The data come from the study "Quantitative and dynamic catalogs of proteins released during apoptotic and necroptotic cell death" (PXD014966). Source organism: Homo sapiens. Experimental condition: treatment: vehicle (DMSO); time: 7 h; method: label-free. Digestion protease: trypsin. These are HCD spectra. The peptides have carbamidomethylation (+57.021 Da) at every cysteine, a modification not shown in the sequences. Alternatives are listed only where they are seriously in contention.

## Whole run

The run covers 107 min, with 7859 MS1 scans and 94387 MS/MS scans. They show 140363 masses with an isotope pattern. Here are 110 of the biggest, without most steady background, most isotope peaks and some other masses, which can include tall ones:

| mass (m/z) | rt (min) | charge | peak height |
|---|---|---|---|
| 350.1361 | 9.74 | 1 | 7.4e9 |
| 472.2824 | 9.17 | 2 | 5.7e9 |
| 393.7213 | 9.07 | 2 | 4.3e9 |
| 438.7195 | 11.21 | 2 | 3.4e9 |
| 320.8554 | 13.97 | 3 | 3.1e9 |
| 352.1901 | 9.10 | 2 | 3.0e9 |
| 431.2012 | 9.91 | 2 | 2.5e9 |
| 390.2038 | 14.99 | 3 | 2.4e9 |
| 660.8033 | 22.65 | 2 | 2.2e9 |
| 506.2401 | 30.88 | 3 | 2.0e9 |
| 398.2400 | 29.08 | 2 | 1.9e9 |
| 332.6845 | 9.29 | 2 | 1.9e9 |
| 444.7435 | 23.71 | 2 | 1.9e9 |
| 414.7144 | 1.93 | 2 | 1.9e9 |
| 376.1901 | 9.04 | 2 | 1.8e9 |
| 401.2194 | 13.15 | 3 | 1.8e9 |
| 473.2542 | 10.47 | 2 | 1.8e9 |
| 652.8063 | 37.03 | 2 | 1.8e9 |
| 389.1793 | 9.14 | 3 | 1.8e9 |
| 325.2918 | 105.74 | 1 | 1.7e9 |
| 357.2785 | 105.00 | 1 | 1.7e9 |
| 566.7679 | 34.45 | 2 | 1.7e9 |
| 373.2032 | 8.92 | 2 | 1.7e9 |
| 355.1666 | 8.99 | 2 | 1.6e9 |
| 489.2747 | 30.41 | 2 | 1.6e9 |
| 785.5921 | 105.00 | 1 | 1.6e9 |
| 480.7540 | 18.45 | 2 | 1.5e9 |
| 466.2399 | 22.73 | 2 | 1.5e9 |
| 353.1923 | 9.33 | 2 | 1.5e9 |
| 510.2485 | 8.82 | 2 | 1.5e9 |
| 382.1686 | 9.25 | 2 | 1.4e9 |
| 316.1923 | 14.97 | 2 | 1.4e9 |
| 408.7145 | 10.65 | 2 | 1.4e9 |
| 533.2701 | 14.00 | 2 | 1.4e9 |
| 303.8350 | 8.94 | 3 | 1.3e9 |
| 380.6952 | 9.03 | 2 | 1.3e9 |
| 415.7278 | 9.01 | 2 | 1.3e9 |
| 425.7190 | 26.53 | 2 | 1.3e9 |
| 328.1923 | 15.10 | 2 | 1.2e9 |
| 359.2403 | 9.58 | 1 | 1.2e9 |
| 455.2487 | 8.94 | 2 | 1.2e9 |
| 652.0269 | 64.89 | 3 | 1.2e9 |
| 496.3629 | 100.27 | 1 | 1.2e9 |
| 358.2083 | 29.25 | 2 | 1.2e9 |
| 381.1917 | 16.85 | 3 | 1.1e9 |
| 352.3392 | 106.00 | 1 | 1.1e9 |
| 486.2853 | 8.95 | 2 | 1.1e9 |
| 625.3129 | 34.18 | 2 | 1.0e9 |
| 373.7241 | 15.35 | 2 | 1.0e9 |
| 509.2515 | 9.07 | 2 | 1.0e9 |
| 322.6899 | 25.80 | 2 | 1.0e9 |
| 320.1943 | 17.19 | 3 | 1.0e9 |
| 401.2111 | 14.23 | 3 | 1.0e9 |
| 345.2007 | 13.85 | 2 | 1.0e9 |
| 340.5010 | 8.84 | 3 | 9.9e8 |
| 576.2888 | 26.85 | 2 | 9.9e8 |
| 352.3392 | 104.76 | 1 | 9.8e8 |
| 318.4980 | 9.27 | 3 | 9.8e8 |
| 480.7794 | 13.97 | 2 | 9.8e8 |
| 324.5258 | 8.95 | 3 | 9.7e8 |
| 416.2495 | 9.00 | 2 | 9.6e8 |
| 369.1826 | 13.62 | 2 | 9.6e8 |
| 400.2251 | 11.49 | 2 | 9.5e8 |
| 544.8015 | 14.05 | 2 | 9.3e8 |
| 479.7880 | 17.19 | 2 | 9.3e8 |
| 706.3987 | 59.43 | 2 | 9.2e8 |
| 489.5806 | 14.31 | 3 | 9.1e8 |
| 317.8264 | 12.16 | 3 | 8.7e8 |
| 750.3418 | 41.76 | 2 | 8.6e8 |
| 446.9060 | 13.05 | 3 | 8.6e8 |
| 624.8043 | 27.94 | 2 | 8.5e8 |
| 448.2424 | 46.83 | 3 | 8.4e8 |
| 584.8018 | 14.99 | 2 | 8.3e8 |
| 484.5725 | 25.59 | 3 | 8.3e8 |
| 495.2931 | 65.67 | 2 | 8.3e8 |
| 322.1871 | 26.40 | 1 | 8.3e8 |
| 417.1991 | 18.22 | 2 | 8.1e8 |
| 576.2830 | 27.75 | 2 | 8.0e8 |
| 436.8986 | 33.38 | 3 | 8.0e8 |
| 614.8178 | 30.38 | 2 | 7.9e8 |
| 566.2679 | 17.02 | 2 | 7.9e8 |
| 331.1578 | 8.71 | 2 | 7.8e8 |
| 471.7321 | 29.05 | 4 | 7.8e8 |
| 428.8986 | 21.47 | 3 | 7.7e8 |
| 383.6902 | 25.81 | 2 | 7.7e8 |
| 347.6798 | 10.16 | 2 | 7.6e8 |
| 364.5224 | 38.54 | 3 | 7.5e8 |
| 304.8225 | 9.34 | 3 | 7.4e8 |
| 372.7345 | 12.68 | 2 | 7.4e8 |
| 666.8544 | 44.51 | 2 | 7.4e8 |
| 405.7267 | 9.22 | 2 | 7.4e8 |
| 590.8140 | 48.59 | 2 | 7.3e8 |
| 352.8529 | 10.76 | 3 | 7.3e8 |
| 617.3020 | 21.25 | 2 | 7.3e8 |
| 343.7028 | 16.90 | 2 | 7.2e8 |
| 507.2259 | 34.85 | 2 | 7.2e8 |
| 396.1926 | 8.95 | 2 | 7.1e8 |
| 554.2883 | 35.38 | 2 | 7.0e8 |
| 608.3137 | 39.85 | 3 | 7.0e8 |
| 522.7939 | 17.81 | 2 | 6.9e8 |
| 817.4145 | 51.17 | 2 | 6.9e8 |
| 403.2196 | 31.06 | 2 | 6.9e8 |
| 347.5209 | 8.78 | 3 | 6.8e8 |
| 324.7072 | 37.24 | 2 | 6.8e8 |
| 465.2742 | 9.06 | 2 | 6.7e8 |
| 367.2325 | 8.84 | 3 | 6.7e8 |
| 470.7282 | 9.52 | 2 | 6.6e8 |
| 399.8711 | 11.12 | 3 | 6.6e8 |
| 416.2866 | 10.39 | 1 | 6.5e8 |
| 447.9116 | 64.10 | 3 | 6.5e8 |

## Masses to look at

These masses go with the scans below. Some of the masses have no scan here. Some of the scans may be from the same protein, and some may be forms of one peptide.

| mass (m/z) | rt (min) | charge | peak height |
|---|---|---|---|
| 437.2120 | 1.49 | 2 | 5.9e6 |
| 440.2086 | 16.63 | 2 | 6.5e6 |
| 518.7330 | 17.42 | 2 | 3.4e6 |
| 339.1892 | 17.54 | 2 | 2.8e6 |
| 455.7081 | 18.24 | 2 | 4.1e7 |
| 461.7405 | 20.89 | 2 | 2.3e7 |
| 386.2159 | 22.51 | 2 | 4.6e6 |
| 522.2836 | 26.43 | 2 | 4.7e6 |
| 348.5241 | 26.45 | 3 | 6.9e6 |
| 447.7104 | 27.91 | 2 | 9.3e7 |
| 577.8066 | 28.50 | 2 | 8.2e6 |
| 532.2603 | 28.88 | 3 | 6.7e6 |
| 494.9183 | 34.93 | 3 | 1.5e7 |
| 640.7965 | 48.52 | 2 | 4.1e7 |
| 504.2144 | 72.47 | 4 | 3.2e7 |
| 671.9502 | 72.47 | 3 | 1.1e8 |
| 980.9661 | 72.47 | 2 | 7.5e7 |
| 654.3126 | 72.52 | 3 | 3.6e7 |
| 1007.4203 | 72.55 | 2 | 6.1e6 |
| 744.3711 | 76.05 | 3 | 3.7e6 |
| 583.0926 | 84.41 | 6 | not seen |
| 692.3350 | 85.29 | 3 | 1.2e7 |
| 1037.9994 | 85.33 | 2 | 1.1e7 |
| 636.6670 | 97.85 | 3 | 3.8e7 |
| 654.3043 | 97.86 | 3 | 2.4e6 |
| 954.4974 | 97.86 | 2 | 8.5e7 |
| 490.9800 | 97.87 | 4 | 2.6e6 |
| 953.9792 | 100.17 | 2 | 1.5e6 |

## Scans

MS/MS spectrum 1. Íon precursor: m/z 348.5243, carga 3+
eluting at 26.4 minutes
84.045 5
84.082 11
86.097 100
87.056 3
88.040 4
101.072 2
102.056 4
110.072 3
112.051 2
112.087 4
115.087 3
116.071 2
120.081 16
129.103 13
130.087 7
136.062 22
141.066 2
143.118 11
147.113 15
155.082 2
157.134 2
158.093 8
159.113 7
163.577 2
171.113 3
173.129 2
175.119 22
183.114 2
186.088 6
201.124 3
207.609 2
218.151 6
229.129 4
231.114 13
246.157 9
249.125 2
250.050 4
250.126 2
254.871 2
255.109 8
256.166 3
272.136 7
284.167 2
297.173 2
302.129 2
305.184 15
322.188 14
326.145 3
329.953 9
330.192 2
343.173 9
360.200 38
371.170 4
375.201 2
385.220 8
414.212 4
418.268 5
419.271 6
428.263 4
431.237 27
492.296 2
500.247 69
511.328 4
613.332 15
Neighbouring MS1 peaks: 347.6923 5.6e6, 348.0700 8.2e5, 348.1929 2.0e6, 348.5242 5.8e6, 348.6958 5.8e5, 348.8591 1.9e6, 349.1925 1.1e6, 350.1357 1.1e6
Explained peaks: 175.119 y1 +R; 246.157 y2 +A; 360.200 y3 +N; 431.237 y4 +A; 272.136 b2 +DR; 385.220 b3 +I; 500.247 b4 +D; 613.332 b5 +I; 158.093 y1-NH3; 229.129 y2-NH3; 343.173 y3-NH3; 414.212 y4-NH3; 207.609 y4-NH3++; 255.109 b2-NH3; 88.040 a1; 186.088 int(AN); 86.097 imm. L/I; 87.056 imm. N; 112.087 imm. R-NH3
Peptide matches:
1. DRIDIANAR - confident
Source protein: Synaptosomal-associated protein 23 (SNAP23, O00161)

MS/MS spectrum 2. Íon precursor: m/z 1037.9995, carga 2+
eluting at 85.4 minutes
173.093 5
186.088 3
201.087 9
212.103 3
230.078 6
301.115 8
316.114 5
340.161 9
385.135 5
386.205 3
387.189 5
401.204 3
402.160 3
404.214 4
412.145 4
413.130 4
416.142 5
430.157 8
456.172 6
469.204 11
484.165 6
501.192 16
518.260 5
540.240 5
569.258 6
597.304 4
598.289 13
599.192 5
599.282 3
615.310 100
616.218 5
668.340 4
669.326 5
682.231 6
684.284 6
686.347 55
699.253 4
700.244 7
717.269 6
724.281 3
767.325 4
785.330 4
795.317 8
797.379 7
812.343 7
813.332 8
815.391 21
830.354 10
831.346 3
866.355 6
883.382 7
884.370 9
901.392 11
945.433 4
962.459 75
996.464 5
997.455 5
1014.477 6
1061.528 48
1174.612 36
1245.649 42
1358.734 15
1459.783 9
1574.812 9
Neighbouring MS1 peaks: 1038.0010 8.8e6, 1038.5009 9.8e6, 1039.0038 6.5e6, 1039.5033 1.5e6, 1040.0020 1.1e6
Explained peaks: 404.214 y3 +QEK; 518.260 y4 +N; 615.310 y5 +P; 686.347 y6 +A; 815.391 y7 +E; 962.459 y8 +F; 1061.528 y9 +V; 1174.612 y10 +L; 1245.649 y11 +A; 1358.734 y12 +L; 1459.783 y13 +T; 1574.812 y14 +D; 201.087 b2 +AE; 316.114 b3 +D; 430.157 b4 +N; 501.192 b5 +A; 616.218 b6 +D; 717.269 b7 +T; 830.354 b8 +L; 901.392 b9 +A; 1014.477 b10 +L; 386.205 y3-H2O; 387.189 y3-NH3; 597.304 y5-H2O; 598.289 y5-NH3; 668.340 y6-H2O; 669.326 y6-NH3; 797.379 y7-H2O; 945.433 y8-NH3; 412.145 b4-H2O; 413.130 b4-NH3; 484.165 b5-NH3; 599.192 b6-NH3; 699.253 b7-H2O; 700.244 b7-NH3; 812.343 b8-H2O; 813.332 b8-NH3; 883.382 b9-H2O; 884.370 b9-NH3; 996.464 b10-H2O; 997.455 b10-NH3; 173.093 a2; 402.160 a4; 186.088 int(NA); 212.103 int(PN); 230.078 int(DN); 301.115 int(DNA); 340.161 int(PNQ); 401.204 int(ADTL); 416.142 int(DNAD); 469.204 int(PNQE)
Peptide matches:
1. AEDNADTLALVFEAPNQEK - confident
Source protein: Proliferating cell nuclear antigen (PCNA, P12004)

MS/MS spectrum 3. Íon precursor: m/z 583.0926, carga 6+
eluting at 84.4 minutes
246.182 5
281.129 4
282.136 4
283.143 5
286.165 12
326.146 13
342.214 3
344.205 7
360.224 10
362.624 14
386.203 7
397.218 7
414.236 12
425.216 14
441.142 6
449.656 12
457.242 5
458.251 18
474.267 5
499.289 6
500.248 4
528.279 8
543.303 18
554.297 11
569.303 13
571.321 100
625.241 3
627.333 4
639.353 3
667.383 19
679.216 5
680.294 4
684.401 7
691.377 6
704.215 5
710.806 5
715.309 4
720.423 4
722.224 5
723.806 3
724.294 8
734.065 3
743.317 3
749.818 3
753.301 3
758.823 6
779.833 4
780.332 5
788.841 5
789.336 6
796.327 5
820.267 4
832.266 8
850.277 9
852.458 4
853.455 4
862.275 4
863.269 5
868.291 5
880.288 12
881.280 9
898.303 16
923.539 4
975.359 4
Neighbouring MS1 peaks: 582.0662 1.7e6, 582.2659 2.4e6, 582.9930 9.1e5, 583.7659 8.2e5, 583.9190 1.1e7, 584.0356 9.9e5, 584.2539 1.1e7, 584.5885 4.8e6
Explained peaks: no ion series assigned
Peptide matches: unknown

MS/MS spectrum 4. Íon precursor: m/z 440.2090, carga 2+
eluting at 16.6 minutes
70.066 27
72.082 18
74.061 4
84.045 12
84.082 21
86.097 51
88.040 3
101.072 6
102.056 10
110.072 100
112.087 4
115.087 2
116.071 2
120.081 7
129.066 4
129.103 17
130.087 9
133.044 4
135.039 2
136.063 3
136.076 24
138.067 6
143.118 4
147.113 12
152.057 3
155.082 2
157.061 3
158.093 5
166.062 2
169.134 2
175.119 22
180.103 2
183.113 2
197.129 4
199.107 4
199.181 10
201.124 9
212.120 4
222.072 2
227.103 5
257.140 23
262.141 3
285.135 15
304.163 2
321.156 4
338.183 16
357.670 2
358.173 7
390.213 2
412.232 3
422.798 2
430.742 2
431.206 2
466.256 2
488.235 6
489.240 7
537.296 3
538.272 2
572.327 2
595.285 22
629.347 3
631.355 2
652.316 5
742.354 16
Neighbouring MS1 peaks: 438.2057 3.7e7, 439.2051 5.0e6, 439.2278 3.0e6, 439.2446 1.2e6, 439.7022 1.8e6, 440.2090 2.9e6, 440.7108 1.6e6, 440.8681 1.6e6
Explained peaks: 175.119 y1 +R; 338.183 y2 +Y; 595.285 y5 +GAE; 742.354 y6 +F; 285.135 b2 +HF; 158.093 y1-NH3; 321.156 y2-NH3; 257.140 a2; 431.206 prec-H2O++; 101.072 int(GA-CO); 129.066 int(GA); 84.045 imm. E-H2O; 102.056 imm. E; 110.072 imm. H; 112.087 imm. R-NH3; 120.081 imm. F; 136.076 imm. Y
Peptide matches:
1. HFGAEYR - confident
Source protein: Thymidylate synthase (TYMS, P04818)

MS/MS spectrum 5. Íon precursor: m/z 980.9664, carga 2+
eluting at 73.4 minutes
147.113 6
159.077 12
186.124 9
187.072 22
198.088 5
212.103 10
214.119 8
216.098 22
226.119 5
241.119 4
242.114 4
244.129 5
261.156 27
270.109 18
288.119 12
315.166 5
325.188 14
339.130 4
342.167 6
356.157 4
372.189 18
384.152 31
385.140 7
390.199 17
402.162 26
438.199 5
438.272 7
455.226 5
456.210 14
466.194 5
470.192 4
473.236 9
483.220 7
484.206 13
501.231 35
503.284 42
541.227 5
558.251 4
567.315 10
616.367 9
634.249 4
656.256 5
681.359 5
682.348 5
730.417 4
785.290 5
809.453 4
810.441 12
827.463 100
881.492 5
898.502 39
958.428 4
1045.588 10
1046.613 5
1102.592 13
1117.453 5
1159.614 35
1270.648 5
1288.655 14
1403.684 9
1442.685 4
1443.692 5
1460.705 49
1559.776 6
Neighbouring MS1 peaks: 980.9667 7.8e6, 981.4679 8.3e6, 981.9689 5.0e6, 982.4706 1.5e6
Explained peaks: 147.113 y1 +K; 261.156 y2 +N; 390.199 y3 +E; 503.284 y4 +L; 616.367 y5 +I; 730.417 y6 +N; 827.463 y7 +P; 898.502 y8 +A; 1102.592 y10 +GF; 1159.614 y11 +G; 1288.655 y12 +E; 1403.684 y13 +D; 1460.705 y14 +G; 1559.776 y15 +V; 187.072 b2 +DA; 288.119 b3 +T; 402.162 b4 +N; 501.231 b5 +V; 558.251 b6 +G; 244.129 y2-NH3; 372.189 y3-H2O; 809.453 y7-H2O; 810.441 y7-NH3; 1270.648 y12-H2O; 1442.685 y14-H2O; 270.109 b3-H2O; 384.152 b4-H2O; 385.140 b4-NH3; 483.220 b5-H2O; 484.206 b5-NH3; 541.227 b6-NH3; 656.256 b7-NH3; 785.290 b8-NH3; 1117.453 b12-NH3; 159.077 a2; 473.236 a5; 186.124 int(NV-CO); 198.088 int(TN-H2O); 212.103 int(PN); 214.119 int(NV); 216.098 int(TN); 315.166 int(TNV); 325.188 int(PNI); 438.272 int(PNIL); 567.315 int(PNILE); 681.359 int(PNILEN); 1443.692 y14-H2O iso1
Peptide matches:
1. DATNVGDEGGFAPNILENK - confident
Source protein: Alpha-enolase (ENO1, P06733)

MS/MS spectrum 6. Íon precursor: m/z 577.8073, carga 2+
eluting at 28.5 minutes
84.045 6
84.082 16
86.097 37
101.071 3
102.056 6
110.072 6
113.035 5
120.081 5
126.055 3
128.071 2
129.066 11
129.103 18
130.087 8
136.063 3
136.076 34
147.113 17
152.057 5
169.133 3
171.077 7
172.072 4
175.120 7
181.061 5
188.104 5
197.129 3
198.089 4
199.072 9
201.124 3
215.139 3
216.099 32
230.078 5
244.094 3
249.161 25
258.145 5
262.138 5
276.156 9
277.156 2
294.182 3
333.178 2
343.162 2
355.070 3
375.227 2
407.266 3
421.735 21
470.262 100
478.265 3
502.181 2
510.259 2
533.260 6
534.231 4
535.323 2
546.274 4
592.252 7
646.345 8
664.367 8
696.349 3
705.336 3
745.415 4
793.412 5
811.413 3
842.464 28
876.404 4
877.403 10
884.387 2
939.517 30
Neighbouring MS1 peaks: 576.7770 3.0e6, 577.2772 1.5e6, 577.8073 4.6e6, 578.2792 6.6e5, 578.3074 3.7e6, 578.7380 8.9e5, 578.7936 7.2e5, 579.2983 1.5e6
Explained peaks: no ion series assigned
Peptide matches: unidentified

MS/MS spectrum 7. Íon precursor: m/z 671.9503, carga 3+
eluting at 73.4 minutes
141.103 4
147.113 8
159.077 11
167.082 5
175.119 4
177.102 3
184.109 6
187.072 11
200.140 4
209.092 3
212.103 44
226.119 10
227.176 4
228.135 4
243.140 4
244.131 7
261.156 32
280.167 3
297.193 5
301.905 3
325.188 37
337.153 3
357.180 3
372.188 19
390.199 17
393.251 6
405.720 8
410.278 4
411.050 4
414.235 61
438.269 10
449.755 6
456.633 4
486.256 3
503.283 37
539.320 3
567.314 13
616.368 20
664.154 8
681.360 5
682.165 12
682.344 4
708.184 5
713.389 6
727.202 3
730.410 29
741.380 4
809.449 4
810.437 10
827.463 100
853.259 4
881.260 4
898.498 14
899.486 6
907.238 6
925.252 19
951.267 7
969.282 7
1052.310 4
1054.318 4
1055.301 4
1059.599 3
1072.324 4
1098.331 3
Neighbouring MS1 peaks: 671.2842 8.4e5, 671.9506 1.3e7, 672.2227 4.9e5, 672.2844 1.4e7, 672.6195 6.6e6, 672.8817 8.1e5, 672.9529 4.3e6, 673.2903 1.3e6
Relative to scan 5, this peptide measures about 52.91 Da heavier. The peaks in common include scan 5's y1, y2, y3, y4, y5, y6, y7 and y8.
Explained peaks: 147.113 y1 +K; 261.156 y2 +N; 390.199 y3 +E; 503.283 y4 +L; 616.368 y5 +I; 730.410 y6 +N; 827.463 y7 +P; 414.235 y7++; 898.498 y8 +A; 449.755 y8++; 187.072 b2 +DA; 969.282 b10; 244.131 y2-NH3; 372.188 y3-H2O; 486.256 y4-NH3; 243.140 y4-H2O++; 713.389 y6-NH3; 809.449 y7-H2O; 810.437 y7-NH3; 405.720 y7-NH3++; 708.184 b7-H2O; 951.267 b10-H2O; 1098.331 b11-H2O; 159.077 a2; 184.109 int(PN-CO); 200.140 int(NI-CO); 212.103 int(PN); 227.176 int(IL); 228.135 int(NI); 325.188 int(PNI); 357.180 int(LEN); 438.269 int(PNIL); 567.314 int(PNILE); 681.360 int(PNILEN)
Peptide matches:
1. DATNVGDEGGFAPNILENK with an iron(III) ion in place of three protons (+52.911 Da); the site is not settled - fairly confident
Source protein: Alpha-enolase (ENO1, P06733)

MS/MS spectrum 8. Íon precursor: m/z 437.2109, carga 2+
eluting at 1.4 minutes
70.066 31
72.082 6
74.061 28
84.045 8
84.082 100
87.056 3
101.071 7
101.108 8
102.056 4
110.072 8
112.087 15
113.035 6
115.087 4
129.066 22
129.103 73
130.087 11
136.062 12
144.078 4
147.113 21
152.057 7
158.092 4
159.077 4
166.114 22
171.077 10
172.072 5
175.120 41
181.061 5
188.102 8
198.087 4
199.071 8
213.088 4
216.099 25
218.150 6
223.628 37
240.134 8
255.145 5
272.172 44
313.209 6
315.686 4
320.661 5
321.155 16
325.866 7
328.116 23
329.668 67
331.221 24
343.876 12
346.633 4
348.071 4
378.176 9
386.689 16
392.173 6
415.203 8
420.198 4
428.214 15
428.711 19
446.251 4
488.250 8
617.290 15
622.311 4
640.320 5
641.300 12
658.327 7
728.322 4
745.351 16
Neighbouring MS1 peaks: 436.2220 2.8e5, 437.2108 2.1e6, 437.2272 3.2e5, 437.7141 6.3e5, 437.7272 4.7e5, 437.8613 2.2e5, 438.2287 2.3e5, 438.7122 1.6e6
Explained peaks: 175.120 y1 +R; 331.221 y2 +R; 446.251 y3 +D; 658.327 y5 +PD; 329.668 y5++; 386.689 y6++ +N; 216.099 b2 +TN; 158.092 y1-NH3; 313.209 y2-H2O; 640.320 y5-H2O; 641.300 y5-NH3; 320.661 y5-H2O++; 321.155 y5-NH3++; 378.176 y6-NH3++; 198.087 b2-H2O; 199.071 b2-NH3; 74.061 a1; 188.102 a2; 328.116 int(PDD); 70.066 imm. P; 87.056 imm. N; 112.087 imm. R-NH3
Peptide matches:
1. TNPDDRR - confident
Source protein: Thymidylate synthase (TYMS, P04818)

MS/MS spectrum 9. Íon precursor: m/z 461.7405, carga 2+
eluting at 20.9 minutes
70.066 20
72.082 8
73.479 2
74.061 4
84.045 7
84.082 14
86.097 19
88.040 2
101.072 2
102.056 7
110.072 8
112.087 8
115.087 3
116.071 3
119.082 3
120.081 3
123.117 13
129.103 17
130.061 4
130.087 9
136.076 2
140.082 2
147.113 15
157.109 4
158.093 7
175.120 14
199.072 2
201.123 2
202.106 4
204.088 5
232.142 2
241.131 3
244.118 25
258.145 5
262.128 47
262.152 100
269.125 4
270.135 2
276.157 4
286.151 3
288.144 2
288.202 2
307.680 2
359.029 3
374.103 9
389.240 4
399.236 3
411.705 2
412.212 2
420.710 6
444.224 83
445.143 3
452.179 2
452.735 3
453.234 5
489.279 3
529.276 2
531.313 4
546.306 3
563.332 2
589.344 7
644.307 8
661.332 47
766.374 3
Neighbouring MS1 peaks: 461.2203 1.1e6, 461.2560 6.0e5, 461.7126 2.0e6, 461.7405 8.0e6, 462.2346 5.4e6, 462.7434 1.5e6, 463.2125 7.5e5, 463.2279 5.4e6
Explained peaks: 175.120 y1 +R; 262.152 y2 +S; 766.374 y6; 286.151 b2 +RE; 399.236 b3 +I; 546.306 b4 +F; 661.332 b5 +D; 157.109 y1-H2O; 158.093 y1-NH3; 269.125 b2-NH3; 529.276 b4-NH3; 644.307 b5-NH3; 452.735 prec-H2O++; 84.045 imm. E-H2O; 86.097 imm. L/I; 88.040 imm. D; 102.056 imm. E; 112.087 imm. R-NH3; 120.081 imm. F
Peptide matches:
1. REIFDSR - confident
Source protein: Alpha-enolase (ENO1, P06733)

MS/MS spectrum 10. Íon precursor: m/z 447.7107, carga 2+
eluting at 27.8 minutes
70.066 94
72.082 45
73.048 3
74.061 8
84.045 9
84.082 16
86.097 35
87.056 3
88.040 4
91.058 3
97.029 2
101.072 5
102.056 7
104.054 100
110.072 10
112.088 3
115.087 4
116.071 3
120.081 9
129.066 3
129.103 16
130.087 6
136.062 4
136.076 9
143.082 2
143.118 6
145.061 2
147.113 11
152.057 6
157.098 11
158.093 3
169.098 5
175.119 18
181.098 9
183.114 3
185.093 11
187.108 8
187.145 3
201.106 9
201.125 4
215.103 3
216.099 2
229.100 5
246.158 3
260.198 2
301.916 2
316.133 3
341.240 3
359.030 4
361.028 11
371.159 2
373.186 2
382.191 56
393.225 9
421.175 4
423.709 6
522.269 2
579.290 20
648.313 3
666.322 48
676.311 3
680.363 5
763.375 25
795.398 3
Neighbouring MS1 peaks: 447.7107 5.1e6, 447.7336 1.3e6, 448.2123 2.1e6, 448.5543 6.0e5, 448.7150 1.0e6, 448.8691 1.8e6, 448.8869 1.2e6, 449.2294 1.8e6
Explained peaks: 175.119 y1 +R; 246.158 y2 +A; 393.225 y3 +F; 522.269 y4 +E; 579.290 y5 +G; 666.322 y6 +S; 763.375 y7 +P; 382.191 y7++; 229.100 b2 +MP; 316.133 b3 +S; 158.093 y1-NH3; 648.313 y6-H2O; 373.186 y7-H2O++; 201.106 a2; 145.061 int(SG); 157.098 int(PS-CO); 185.093 int(PS); 371.159 int(PSGE); 421.175 int(SGEF); 70.066 imm. P; 84.045 imm. E-H2O; 102.056 imm. E; 104.054 imm. M; 112.088 imm. R-NH3; 120.081 imm. F
Peptide matches:
1. MPSGEFAR - confident
Source protein: Proliferating cell nuclear antigen (PCNA, P12004)

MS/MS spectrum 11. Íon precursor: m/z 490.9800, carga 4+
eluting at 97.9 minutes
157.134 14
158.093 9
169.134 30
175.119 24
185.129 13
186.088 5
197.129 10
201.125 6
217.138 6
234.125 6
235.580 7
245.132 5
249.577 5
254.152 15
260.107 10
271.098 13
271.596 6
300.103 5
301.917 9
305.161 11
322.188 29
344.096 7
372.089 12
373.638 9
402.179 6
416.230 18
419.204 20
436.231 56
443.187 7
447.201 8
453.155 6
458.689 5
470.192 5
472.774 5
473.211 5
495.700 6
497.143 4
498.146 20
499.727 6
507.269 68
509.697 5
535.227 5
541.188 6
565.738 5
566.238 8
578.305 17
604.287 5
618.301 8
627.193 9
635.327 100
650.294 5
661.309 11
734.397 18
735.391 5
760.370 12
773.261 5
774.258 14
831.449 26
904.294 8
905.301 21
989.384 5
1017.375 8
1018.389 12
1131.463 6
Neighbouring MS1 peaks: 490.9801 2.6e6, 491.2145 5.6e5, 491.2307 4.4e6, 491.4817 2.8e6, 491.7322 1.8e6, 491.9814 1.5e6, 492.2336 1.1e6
Explained peaks: 175.119 y1 +R; 322.188 y2 +F; 436.231 y3 +N; 507.269 y4 +A; 578.305 y5 +A; 635.327 y6 +G; 734.397 y7 +V; 831.449 y8 +P; 416.230 y8++; 472.774 y9++ +L; 185.129 b2 +LA; 904.294 b7; 1017.375 b8 +I; 158.093 y1-NH3; 305.161 y2-NH3; 419.204 y3-NH3; 618.301 y6-NH3; 157.134 a2; 989.384 a8; 169.134 int(PV-CO); 186.088 int(AN); 197.129 int(PV); 217.138 int(MI-CO); 245.132 int(MI); 254.152 int(PVG); 260.107 int(MQ)
Peptide matches:
1. LAMQEFMILPVGAANFR with an iron(III) ion in place of three protons (+52.911 Da) (unlocalised) - fairly confident
Source protein: Alpha-enolase (ENO1, P06733)

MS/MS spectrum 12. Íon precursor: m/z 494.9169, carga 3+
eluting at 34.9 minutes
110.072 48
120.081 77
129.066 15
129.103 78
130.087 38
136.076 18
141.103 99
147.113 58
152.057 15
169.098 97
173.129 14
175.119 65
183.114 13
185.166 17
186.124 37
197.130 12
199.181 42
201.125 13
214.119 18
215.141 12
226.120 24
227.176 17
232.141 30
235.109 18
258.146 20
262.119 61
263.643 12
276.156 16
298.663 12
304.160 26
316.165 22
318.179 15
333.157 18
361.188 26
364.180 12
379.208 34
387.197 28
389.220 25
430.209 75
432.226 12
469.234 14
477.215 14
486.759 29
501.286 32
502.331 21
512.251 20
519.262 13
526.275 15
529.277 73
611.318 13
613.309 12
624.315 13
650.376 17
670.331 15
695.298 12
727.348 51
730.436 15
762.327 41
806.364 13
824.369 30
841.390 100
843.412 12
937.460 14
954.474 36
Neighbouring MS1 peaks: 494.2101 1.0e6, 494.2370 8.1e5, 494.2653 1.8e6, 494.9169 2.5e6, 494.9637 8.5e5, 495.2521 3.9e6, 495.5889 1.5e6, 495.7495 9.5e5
Explained peaks: 147.113 y1 +K; 318.179 y3 +GN; 389.220 y4 +A; 526.275 y5 +H; 263.643 y5++; 613.309 y6 +S; 670.331 y7 +G; 727.348 y8 +G; 364.180 y8++; 841.390 y9 +N; 954.474 y10 +I; 169.098 b2 +PA; 316.165 b3 +F; 430.209 b4 +N; 529.277 b5 +V; 129.103 y1-H2O; 130.087 y1-NH3; 824.369 y9-NH3; 937.460 y10-NH3; 469.234 y10-NH3++; 512.251 b5-NH3; 141.103 a2; 501.286 a5; 129.066 int(AG); 186.124 int(NV-CO); 214.119 int(NV); 262.119 int(FN); 333.157 int(AFN); 361.188 int(FNV); 432.226 int(AFNV); 110.072 imm. H; 120.081 imm. F
Peptide matches:
1. PAFNVINGGSHAGNK - fairly confident
Source protein: Alpha-enolase (ENO1, P06733) (or a close relative)

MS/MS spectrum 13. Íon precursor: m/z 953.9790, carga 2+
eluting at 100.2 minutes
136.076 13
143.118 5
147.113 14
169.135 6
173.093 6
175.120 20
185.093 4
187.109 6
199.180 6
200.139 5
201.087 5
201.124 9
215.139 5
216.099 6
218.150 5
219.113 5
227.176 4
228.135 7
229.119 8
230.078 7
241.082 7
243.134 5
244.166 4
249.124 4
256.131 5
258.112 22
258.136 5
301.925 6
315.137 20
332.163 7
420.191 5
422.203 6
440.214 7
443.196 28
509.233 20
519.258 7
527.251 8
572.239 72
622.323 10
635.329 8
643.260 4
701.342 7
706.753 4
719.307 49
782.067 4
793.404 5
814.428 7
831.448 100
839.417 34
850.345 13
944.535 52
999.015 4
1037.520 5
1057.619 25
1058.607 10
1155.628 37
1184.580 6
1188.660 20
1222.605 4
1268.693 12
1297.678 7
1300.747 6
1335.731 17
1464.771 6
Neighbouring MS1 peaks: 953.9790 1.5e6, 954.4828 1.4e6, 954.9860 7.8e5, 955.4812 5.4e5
Relative to scan 11, the neutral mass is about 53.95 Da lighter. Recurring here: that scan's y1, y6 and y8. Moved by the same mass: scan 11's b7 to 850.345.
Explained peaks: 175.120 y1 +R; 635.329 y6; 831.448 y8 +PV; 944.535 y9 +L; 1057.619 y10 +I; 1188.660 y11 +M; 1335.731 y12 +F; 1464.771 y13 +E; 332.163 b3 +LAM(+15.99); 443.196 b4 +Q(-17.03); 572.239 b5 +E; 719.307 b6 +F; 850.345 b7 +M; 814.428 y8-NH3; 199.180 int(IL-CO); 227.176 int(IL); 228.135 int(VGA); 241.082 int(Q(-17.03)E)
Peptide matches:
1. LAM(+15.99)Q(-17.03)EFMILPVGAANFR - leaning
Source protein: Alpha-enolase (ENO1, P06733), if the peptide is right

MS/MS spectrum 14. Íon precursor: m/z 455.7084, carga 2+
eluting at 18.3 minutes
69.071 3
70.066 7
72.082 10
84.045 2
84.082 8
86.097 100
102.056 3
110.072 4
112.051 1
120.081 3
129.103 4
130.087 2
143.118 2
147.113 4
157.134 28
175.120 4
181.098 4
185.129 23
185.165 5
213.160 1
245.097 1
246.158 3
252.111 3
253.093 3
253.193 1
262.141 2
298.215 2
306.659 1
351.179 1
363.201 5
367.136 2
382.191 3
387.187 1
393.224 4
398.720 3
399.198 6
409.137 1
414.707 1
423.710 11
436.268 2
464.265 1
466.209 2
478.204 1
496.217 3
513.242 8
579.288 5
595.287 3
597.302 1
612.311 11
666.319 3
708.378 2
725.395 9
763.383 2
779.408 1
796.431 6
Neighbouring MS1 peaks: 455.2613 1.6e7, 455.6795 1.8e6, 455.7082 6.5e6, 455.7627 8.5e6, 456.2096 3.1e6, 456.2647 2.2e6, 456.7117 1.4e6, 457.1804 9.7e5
Compared with scan 10, the neutral mass is about 16.00 Da heavier. The peaks in common include scan 10's y1, y2, y3, y5, y6, y7 and y7++. Moved by the same mass: scan 10's b2 to 245.097.
Explained peaks: 175.120 y1 +R; 246.158 y2 +A; 393.224 y3 +F; 579.288 y5 +GE; 666.319 y6 +S; 763.383 y7 +P; 382.191 y7++; 245.097 b2 +M(+15.99)P; 181.098 b2-CH4SO; 423.710 prec-CH4SO++; 70.066 imm. P; 84.045 imm. E-H2O; 102.056 imm. E; 120.081 imm. F
Peptide matches:
1. M(+15.99)PSGEFAR - fairly confident
Source protein: Proliferating cell nuclear antigen (PCNA, P12004)
Likely co-fragmented peptide: IAIVNHDK (2+, m/z 455.26): 147.113 y1; 185.129 b2; 262.141 y2; 298.215 b3; 399.198 y3; 513.242 y4; 612.311 y5; 725.395 y6; 796.431 y7

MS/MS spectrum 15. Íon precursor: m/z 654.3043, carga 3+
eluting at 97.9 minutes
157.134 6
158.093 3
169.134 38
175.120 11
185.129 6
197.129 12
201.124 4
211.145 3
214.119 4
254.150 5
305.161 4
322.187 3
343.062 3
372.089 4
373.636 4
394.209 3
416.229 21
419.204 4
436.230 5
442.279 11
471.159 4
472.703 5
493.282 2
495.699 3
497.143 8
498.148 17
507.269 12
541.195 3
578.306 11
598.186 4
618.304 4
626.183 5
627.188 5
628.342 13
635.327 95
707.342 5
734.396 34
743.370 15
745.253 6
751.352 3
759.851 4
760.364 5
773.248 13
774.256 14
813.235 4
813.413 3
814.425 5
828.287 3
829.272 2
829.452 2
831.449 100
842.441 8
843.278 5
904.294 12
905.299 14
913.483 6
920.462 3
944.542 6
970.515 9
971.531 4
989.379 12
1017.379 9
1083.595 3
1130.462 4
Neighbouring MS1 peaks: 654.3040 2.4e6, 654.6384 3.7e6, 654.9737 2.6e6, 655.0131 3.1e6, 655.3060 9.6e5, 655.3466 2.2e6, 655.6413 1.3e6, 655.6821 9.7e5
Same neutral mass as scan 11, at another charge and at about the same time. Recurring here: that scan's y2, y3, y4, y5, y6, y7, y8 and y8++.
Explained peaks: 175.120 y1 +R; 322.187 y2 +F; 436.230 y3 +N; 507.269 y4 +A; 578.306 y5 +A; 635.327 y6 +G; 734.396 y7 +V; 831.449 y8 +P; 416.229 y8++; 944.542 y9 +L; 185.129 b2 +LA; 626.183 b5 +MQE(+52.91); 773.248 b6 +F; 904.294 b7 +M; 1017.379 b8 +I; 1130.462 b9 +L; 158.093 y1-NH3; 305.161 y2-NH3; 419.204 y3-NH3; 618.304 y6-NH3; 814.425 y8-NH3; 157.134 a2; 598.186 a5; 745.253 a6; 989.379 a8; 169.134 int(PV-CO); 197.129 int(PV); 211.145 int(LP); 254.150 int(PVG)
Peptide matches:
1. LAMQEFMILPVGAANFR with an iron(III) ion in place of three protons (+52.911 Da) (unlocalised) - fairly confident
Source protein: Alpha-enolase (ENO1, P06733)

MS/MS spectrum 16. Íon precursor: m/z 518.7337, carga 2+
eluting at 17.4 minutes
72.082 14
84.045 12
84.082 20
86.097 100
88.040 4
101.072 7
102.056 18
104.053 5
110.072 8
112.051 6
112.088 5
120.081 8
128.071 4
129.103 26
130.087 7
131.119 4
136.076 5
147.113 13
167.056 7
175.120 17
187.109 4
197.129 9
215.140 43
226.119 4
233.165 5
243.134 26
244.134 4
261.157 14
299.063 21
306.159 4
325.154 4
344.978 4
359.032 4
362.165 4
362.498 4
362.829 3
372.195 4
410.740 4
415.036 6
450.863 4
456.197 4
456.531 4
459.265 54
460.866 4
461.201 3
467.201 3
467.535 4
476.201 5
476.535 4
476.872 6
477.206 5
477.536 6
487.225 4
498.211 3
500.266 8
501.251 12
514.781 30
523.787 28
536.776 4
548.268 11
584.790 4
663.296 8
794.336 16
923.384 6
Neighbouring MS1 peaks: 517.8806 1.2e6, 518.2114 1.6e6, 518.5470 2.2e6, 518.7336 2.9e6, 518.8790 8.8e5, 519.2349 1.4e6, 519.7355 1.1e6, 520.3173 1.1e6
Explained peaks: 147.113 y1 +K; 261.157 y2 +N; 548.268 y5 +GTE; 663.296 y6 +D; 794.336 y7 +M; 923.384 y8 +E; 243.134 b2 +IE; 129.103 y1-H2O; 130.087 y1-NH3; 215.140 a2; 84.045 imm. E-H2O; 84.082 imm. K-NH3; 86.097 imm. L/I; 88.040 imm. D; 102.056 imm. E; 104.053 imm. M
Peptide matches:
1. IEMDGTENK - confident
Source protein: Alpha-enolase (ENO1, P06733)

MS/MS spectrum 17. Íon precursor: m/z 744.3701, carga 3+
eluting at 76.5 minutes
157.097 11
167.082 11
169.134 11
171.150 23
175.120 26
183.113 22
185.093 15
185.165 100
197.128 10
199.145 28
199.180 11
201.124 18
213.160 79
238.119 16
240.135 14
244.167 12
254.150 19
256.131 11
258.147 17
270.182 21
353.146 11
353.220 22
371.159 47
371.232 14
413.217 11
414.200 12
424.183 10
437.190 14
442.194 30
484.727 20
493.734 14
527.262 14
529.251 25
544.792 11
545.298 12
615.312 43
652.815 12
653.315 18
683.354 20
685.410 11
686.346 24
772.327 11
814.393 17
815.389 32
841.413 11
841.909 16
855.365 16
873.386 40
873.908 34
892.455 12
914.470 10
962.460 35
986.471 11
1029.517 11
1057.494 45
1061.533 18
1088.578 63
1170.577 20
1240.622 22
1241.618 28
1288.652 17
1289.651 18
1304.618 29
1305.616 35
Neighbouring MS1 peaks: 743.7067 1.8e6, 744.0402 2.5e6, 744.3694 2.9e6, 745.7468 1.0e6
Compared with scan 2, this peptide measures about 156.10 Da heavier. Shared peaks include scan 2's y5, y6, y7, y8 and y9. Moved by the same mass: that scan's b6 to 772.327 (b7 here), b7 to 873.386 (b8 here), b8 to 986.471 (b9 here), b9 to 1057.494 (b10 here), b10 to 1170.577 (b11 here).
Explained peaks: 615.312 y5; 686.346 y6 +A; 815.389 y7 +E; 962.460 y8 +F; 1061.533 y9 +V; 772.327 b7; 873.386 b8 +T; 437.190 b8++; 986.471 b9 +L; 493.734 b9++; 1057.494 b10 +A; 529.251 b10++; 1170.577 b11 +L; 258.147 y2-H2O; 855.365 b8-H2O; 484.727 b9-H2O++
Peptide matches:
1. RAEDNADTLALVFEAPNQEK - fairly confident
Source protein: Proliferating cell nuclear antigen (PCNA, P12004)

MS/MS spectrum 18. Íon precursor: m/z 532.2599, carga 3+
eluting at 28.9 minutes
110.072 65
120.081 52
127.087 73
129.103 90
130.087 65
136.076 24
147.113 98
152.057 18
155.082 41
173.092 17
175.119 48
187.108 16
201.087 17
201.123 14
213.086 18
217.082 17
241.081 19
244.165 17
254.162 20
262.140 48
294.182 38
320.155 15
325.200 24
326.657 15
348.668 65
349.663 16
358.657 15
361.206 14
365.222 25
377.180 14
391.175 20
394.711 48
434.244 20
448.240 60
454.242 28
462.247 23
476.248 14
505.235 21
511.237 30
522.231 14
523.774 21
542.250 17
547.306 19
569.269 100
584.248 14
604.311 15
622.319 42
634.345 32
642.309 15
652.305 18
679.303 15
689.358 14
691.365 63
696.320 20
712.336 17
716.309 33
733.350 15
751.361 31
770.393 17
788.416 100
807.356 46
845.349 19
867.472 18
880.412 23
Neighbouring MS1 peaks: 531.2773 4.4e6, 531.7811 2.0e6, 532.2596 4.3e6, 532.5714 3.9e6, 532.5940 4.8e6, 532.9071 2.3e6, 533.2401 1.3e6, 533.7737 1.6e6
Explained peaks: 147.113 y1 +K; 262.140 y2 +D; 361.206 y3 +V; 448.240 y4 +S; 547.306 y5 +V; 634.345 y6 +S; 691.365 y7 +G; 788.416 y8 +P; 394.711 y8++; 155.082 b2 +GP; 462.247 b5 +GLH; 679.303 b7 +GC; 807.356 b8 +Q; 129.103 y1-H2O; 130.087 y1-NH3; 712.336 y14-NH3++; 127.087 a2; 187.108 int(SV); 110.072 imm. H
Peptide matches:
1. GPGLHGCQPGSVSVDK - confident
Source protein: E3 ubiquitin-protein ligase TRIM56 (TRIM56, Q9BRZ2)
Likely co-fragmented peptide: RPAEDM(+15.99)EEEQAFK (3+, m/z 532.57): 254.162 b2; 294.182 y2; 325.200 b3; 454.242 b4; 569.269 b5; 622.319 y5; 716.309 b6; 751.361 y6; 845.349 b7; 880.412 y7

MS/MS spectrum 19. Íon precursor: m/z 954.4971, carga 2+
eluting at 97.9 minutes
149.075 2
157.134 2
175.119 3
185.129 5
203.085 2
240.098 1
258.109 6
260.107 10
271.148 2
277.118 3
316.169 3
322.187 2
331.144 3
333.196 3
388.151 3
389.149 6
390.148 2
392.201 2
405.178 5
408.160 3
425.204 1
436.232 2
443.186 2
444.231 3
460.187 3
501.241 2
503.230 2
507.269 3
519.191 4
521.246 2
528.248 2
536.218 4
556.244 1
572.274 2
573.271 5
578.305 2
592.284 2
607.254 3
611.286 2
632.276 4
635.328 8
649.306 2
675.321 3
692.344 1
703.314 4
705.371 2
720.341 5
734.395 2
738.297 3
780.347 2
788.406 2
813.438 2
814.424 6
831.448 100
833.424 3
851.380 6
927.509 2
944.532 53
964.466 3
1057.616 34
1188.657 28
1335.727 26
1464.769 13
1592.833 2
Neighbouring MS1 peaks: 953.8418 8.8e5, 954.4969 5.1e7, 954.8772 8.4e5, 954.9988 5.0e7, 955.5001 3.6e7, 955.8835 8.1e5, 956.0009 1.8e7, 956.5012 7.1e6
Against scan 11, this peptide measures about 52.91 Da lighter. Shared peaks include scan 11's y1, y2, y3, y4, y5, y6, y7 and y8. Shifted by that mass: scan 11's b7 to 851.380, b8 to 964.466.
Explained peaks: 175.119 y1 +R; 322.187 y2 +F; 436.232 y3 +N; 507.269 y4 +A; 578.305 y5 +A; 635.328 y6 +G; 734.395 y7 +V; 831.448 y8 +P; 944.532 y9 +L; 1057.616 y10 +I; 1188.657 y11 +M; 1335.727 y12 +F; 1464.769 y13 +E; 1592.833 y14 +Q; 185.129 b2 +LA; 316.169 b3 +M; 444.231 b4 +Q; 573.271 b5 +E; 720.341 b6 +F; 851.380 b7 +M; 964.466 b8 +I; 814.424 y8-NH3; 927.509 y9-NH3; 788.406 y14-NH3++; 556.244 b5-NH3; 703.314 b6-NH3; 157.134 a2; 692.344 a6; 203.085 int(AM); 240.098 int(QE-H2O); 258.109 int(QE); 260.107 int(MQ); 277.118 int(EF); 331.144 int(AMQ); 389.149 int(MQE); 390.148 int(EFM-H2O); 392.201 int(FMI); 405.178 int(QEF); 408.160 int(EFM); 460.187 int(AMQE); 521.246 int(EFMI); 536.218 int(MQEF)
Peptide matches:
1. LAMQEFMILPVGAANFR - confident
Source protein: Alpha-enolase (ENO1, P06733)

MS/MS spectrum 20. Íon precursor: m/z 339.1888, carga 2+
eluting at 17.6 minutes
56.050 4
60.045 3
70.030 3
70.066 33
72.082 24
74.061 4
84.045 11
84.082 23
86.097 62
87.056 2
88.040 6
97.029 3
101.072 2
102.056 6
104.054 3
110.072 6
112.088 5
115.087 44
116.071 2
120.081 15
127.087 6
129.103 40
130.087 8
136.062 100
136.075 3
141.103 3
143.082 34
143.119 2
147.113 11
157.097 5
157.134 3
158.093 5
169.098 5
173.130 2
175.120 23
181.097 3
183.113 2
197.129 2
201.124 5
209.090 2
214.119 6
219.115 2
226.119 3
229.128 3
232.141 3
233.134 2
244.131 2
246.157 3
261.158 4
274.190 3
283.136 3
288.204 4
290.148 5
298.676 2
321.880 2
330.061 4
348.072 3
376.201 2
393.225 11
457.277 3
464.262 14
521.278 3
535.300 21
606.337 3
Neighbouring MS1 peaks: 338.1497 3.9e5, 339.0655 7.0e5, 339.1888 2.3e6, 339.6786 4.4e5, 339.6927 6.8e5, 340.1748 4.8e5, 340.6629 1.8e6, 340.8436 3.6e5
Explained peaks: 175.120 y1 +R; 246.157 y2 +A; 393.225 y3 +F; 464.262 y4 +A; 535.300 y5 +A; 606.337 y6 +A; 143.082 b2 +AA; 214.119 b3 +A; 158.093 y1-NH3; 229.128 y2-NH3; 376.201 y3-NH3; 115.087 a2; 290.148 int(AAF); 112.088 imm. R-NH3; 120.081 imm. F
Peptide matches:
1. AAAAFAR - confident
Source protein: E3 ubiquitin-protein ligase TRIM56 (TRIM56, Q9BRZ2) (or a close relative)

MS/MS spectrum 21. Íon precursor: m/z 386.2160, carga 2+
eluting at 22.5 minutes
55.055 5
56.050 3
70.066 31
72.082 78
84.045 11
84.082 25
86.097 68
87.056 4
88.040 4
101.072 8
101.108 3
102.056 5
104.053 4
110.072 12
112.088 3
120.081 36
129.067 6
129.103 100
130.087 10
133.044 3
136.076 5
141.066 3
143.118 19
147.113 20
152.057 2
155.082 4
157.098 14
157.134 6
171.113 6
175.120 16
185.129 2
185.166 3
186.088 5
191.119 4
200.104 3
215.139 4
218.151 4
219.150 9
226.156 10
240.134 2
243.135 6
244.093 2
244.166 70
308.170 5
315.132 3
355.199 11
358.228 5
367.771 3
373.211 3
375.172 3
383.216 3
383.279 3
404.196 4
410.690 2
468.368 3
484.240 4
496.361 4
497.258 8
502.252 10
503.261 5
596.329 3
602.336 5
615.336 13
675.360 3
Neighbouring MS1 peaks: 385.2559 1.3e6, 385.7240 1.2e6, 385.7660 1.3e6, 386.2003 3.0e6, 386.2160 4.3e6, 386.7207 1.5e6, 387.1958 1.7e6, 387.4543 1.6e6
Explained peaks: 147.113 y1 +K; 244.166 y2 +P; 373.211 y3 +E; 502.252 y4 +E; 615.336 y5 +I; 308.170 y5++; 157.098 b2 +GV; 130.087 y1-NH3; 226.156 y2-H2O; 355.199 y3-H2O; 484.240 y4-H2O; 129.103 a2; 215.139 int(IE-CO); 243.135 int(IE); 70.066 imm. P; 72.082 imm. V; 84.045 imm. E-H2O; 84.082 imm. K-NH3; 86.097 imm. L/I; 101.108 imm. K; 102.056 imm. E
Peptide matches:
1. GVIEEPK - confident
Source protein: Glucose-induced degradation protein 8 homolog (GID8, Q9NWU2)

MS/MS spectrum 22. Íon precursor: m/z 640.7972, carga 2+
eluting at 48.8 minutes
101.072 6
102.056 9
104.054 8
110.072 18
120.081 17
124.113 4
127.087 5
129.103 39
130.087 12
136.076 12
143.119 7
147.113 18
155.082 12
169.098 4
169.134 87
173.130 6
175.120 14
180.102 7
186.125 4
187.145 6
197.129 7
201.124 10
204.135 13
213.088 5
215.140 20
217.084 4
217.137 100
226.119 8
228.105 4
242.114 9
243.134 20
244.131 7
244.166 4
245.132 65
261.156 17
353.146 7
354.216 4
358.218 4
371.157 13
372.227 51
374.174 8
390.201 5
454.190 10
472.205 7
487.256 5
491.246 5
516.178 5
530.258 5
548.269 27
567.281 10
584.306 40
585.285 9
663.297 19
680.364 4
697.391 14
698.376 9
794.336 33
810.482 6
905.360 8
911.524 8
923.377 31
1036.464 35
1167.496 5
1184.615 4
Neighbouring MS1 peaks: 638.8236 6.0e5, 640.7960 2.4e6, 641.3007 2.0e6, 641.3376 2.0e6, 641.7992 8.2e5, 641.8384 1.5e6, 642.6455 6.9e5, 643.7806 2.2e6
Relative to scan 16, the neutral mass is about 244.13 Da heavier. The peaks in common include scan 16's y1, y2, y5, y6, y7 and y8. Shifted by that mass: scan 16's b2 to 487.256 (b4 here).
Explained peaks: 147.113 y1 +K; 261.156 y2 +N; 390.201 y3 +E; 491.246 y4 +T; 548.269 y5 +G; 663.297 y6 +D; 794.336 y7 +M; 923.377 y8 +E; 1036.464 y9 +I; 1167.496 y10 +M; 245.132 b2 +LM; 358.218 b3 +I; 487.256 b4 +E; 129.103 y1-H2O; 130.087 y1-NH3; 244.131 y2-NH3; 530.258 y5-H2O; 905.360 y8-H2O; 217.137 a2; 215.140 int(IE-CO); 243.134 int(IE); 374.174 int(MIE); 102.056 imm. E; 104.054 imm. M
Peptide matches:
1. LMIEMDGTENK - confident
Source protein: Alpha-enolase (ENO1, P06733)

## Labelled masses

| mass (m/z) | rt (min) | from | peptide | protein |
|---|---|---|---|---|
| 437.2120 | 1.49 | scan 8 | TNPDDRR | TYMS |
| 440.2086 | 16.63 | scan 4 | HFGAEYR | TYMS |
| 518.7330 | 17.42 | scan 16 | IEMDGTENK | ENO1 |
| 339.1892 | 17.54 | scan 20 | AAAAFAR | TRIM56 (or a close relative) |
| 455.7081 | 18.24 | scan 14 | M(+15.99)PSGEFAR | PCNA |
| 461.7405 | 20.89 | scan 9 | REIFDSR | ENO1 |
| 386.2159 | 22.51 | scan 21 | GVIEEPK | GID8 |
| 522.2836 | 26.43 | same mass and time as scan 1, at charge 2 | DRIDIANAR | SNAP23 |
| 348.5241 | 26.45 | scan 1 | DRIDIANAR | SNAP23 |
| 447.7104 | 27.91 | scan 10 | MPSGEFAR | PCNA |
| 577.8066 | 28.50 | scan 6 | unknown | - |
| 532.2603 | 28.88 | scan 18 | GPGLHGCQPGSVSVDK | TRIM56 |
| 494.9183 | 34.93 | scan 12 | PAFNVINGGSHAGNK | ENO1 (or a close relative) |
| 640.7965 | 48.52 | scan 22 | LMIEMDGTENK | ENO1 |
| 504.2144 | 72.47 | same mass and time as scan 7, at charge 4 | DATNVGDEGGFAPNILENK + an iron(III) ion in place of three protons (+52.911 Da) (site open) | ENO1 |
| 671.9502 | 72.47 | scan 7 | DATNVGDEGGFAPNILENK and an iron(III) ion in place of three protons (+52.911 Da), position not fixed by the fragments | ENO1 |
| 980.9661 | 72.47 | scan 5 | DATNVGDEGGFAPNILENK | ENO1 |
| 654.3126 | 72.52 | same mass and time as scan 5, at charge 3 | DATNVGDEGGFAPNILENK | ENO1 |
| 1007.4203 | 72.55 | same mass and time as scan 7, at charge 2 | DATNVGDEGGFAPNILENK plus an iron(III) ion in place of three protons (+52.911 Da), site not determined | ENO1 |
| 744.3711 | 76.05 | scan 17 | RAEDNADTLALVFEAPNQEK | PCNA |
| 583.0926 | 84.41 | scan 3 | unknown | - |
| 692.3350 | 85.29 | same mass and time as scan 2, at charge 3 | AEDNADTLALVFEAPNQEK | PCNA |
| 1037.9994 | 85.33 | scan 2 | AEDNADTLALVFEAPNQEK | PCNA |
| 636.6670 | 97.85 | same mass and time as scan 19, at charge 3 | LAMQEFMILPVGAANFR | ENO1 |
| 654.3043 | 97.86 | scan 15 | LAMQEFMILPVGAANFR + an iron(III) ion in place of three protons (+52.911 Da) (site open) | ENO1 |
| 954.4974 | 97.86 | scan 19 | LAMQEFMILPVGAANFR | ENO1 |
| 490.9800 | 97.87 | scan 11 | LAMQEFMILPVGAANFR with an iron(III) ion in place of three protons (+52.911 Da) (unlocalised) | ENO1 |
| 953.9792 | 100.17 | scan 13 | LAM(+15.99)Q(-17.03)EFMILPVGAANFR (uncertain) | ENO1, if the peptide is right |

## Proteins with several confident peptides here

- Scans 2, 10, 14 and 17: 3 peptides of Proliferating cell nuclear antigen (PCNA, P12004). These scans cover residues 91-110 and 139-146 of its 261 residues.
- Scans 4 and 8: 2 peptides of Thymidylate synthase (TYMS, P04818). These scans cover residues 141-147 and 170-176 of its 313 residues.
- Scans 5, 7, 9, 11, 12, 15, 16, 19 and 22: 6 peptides of Alpha-enolase (ENO1, P06733). These scans cover residues 9-15, 93-103, 148-179 and 203-221 of its 434 residues. 1 of the peptides could also come from a close relative. Scan 13 may belong here too.
- Scans 18 and 20: 2 peptides of E3 ubiquitin-protein ligase TRIM56 (TRIM56, Q9BRZ2). These scans cover residues 304-310 and 673-688 of its 755 residues. 1 of the peptides could also come from a close relative.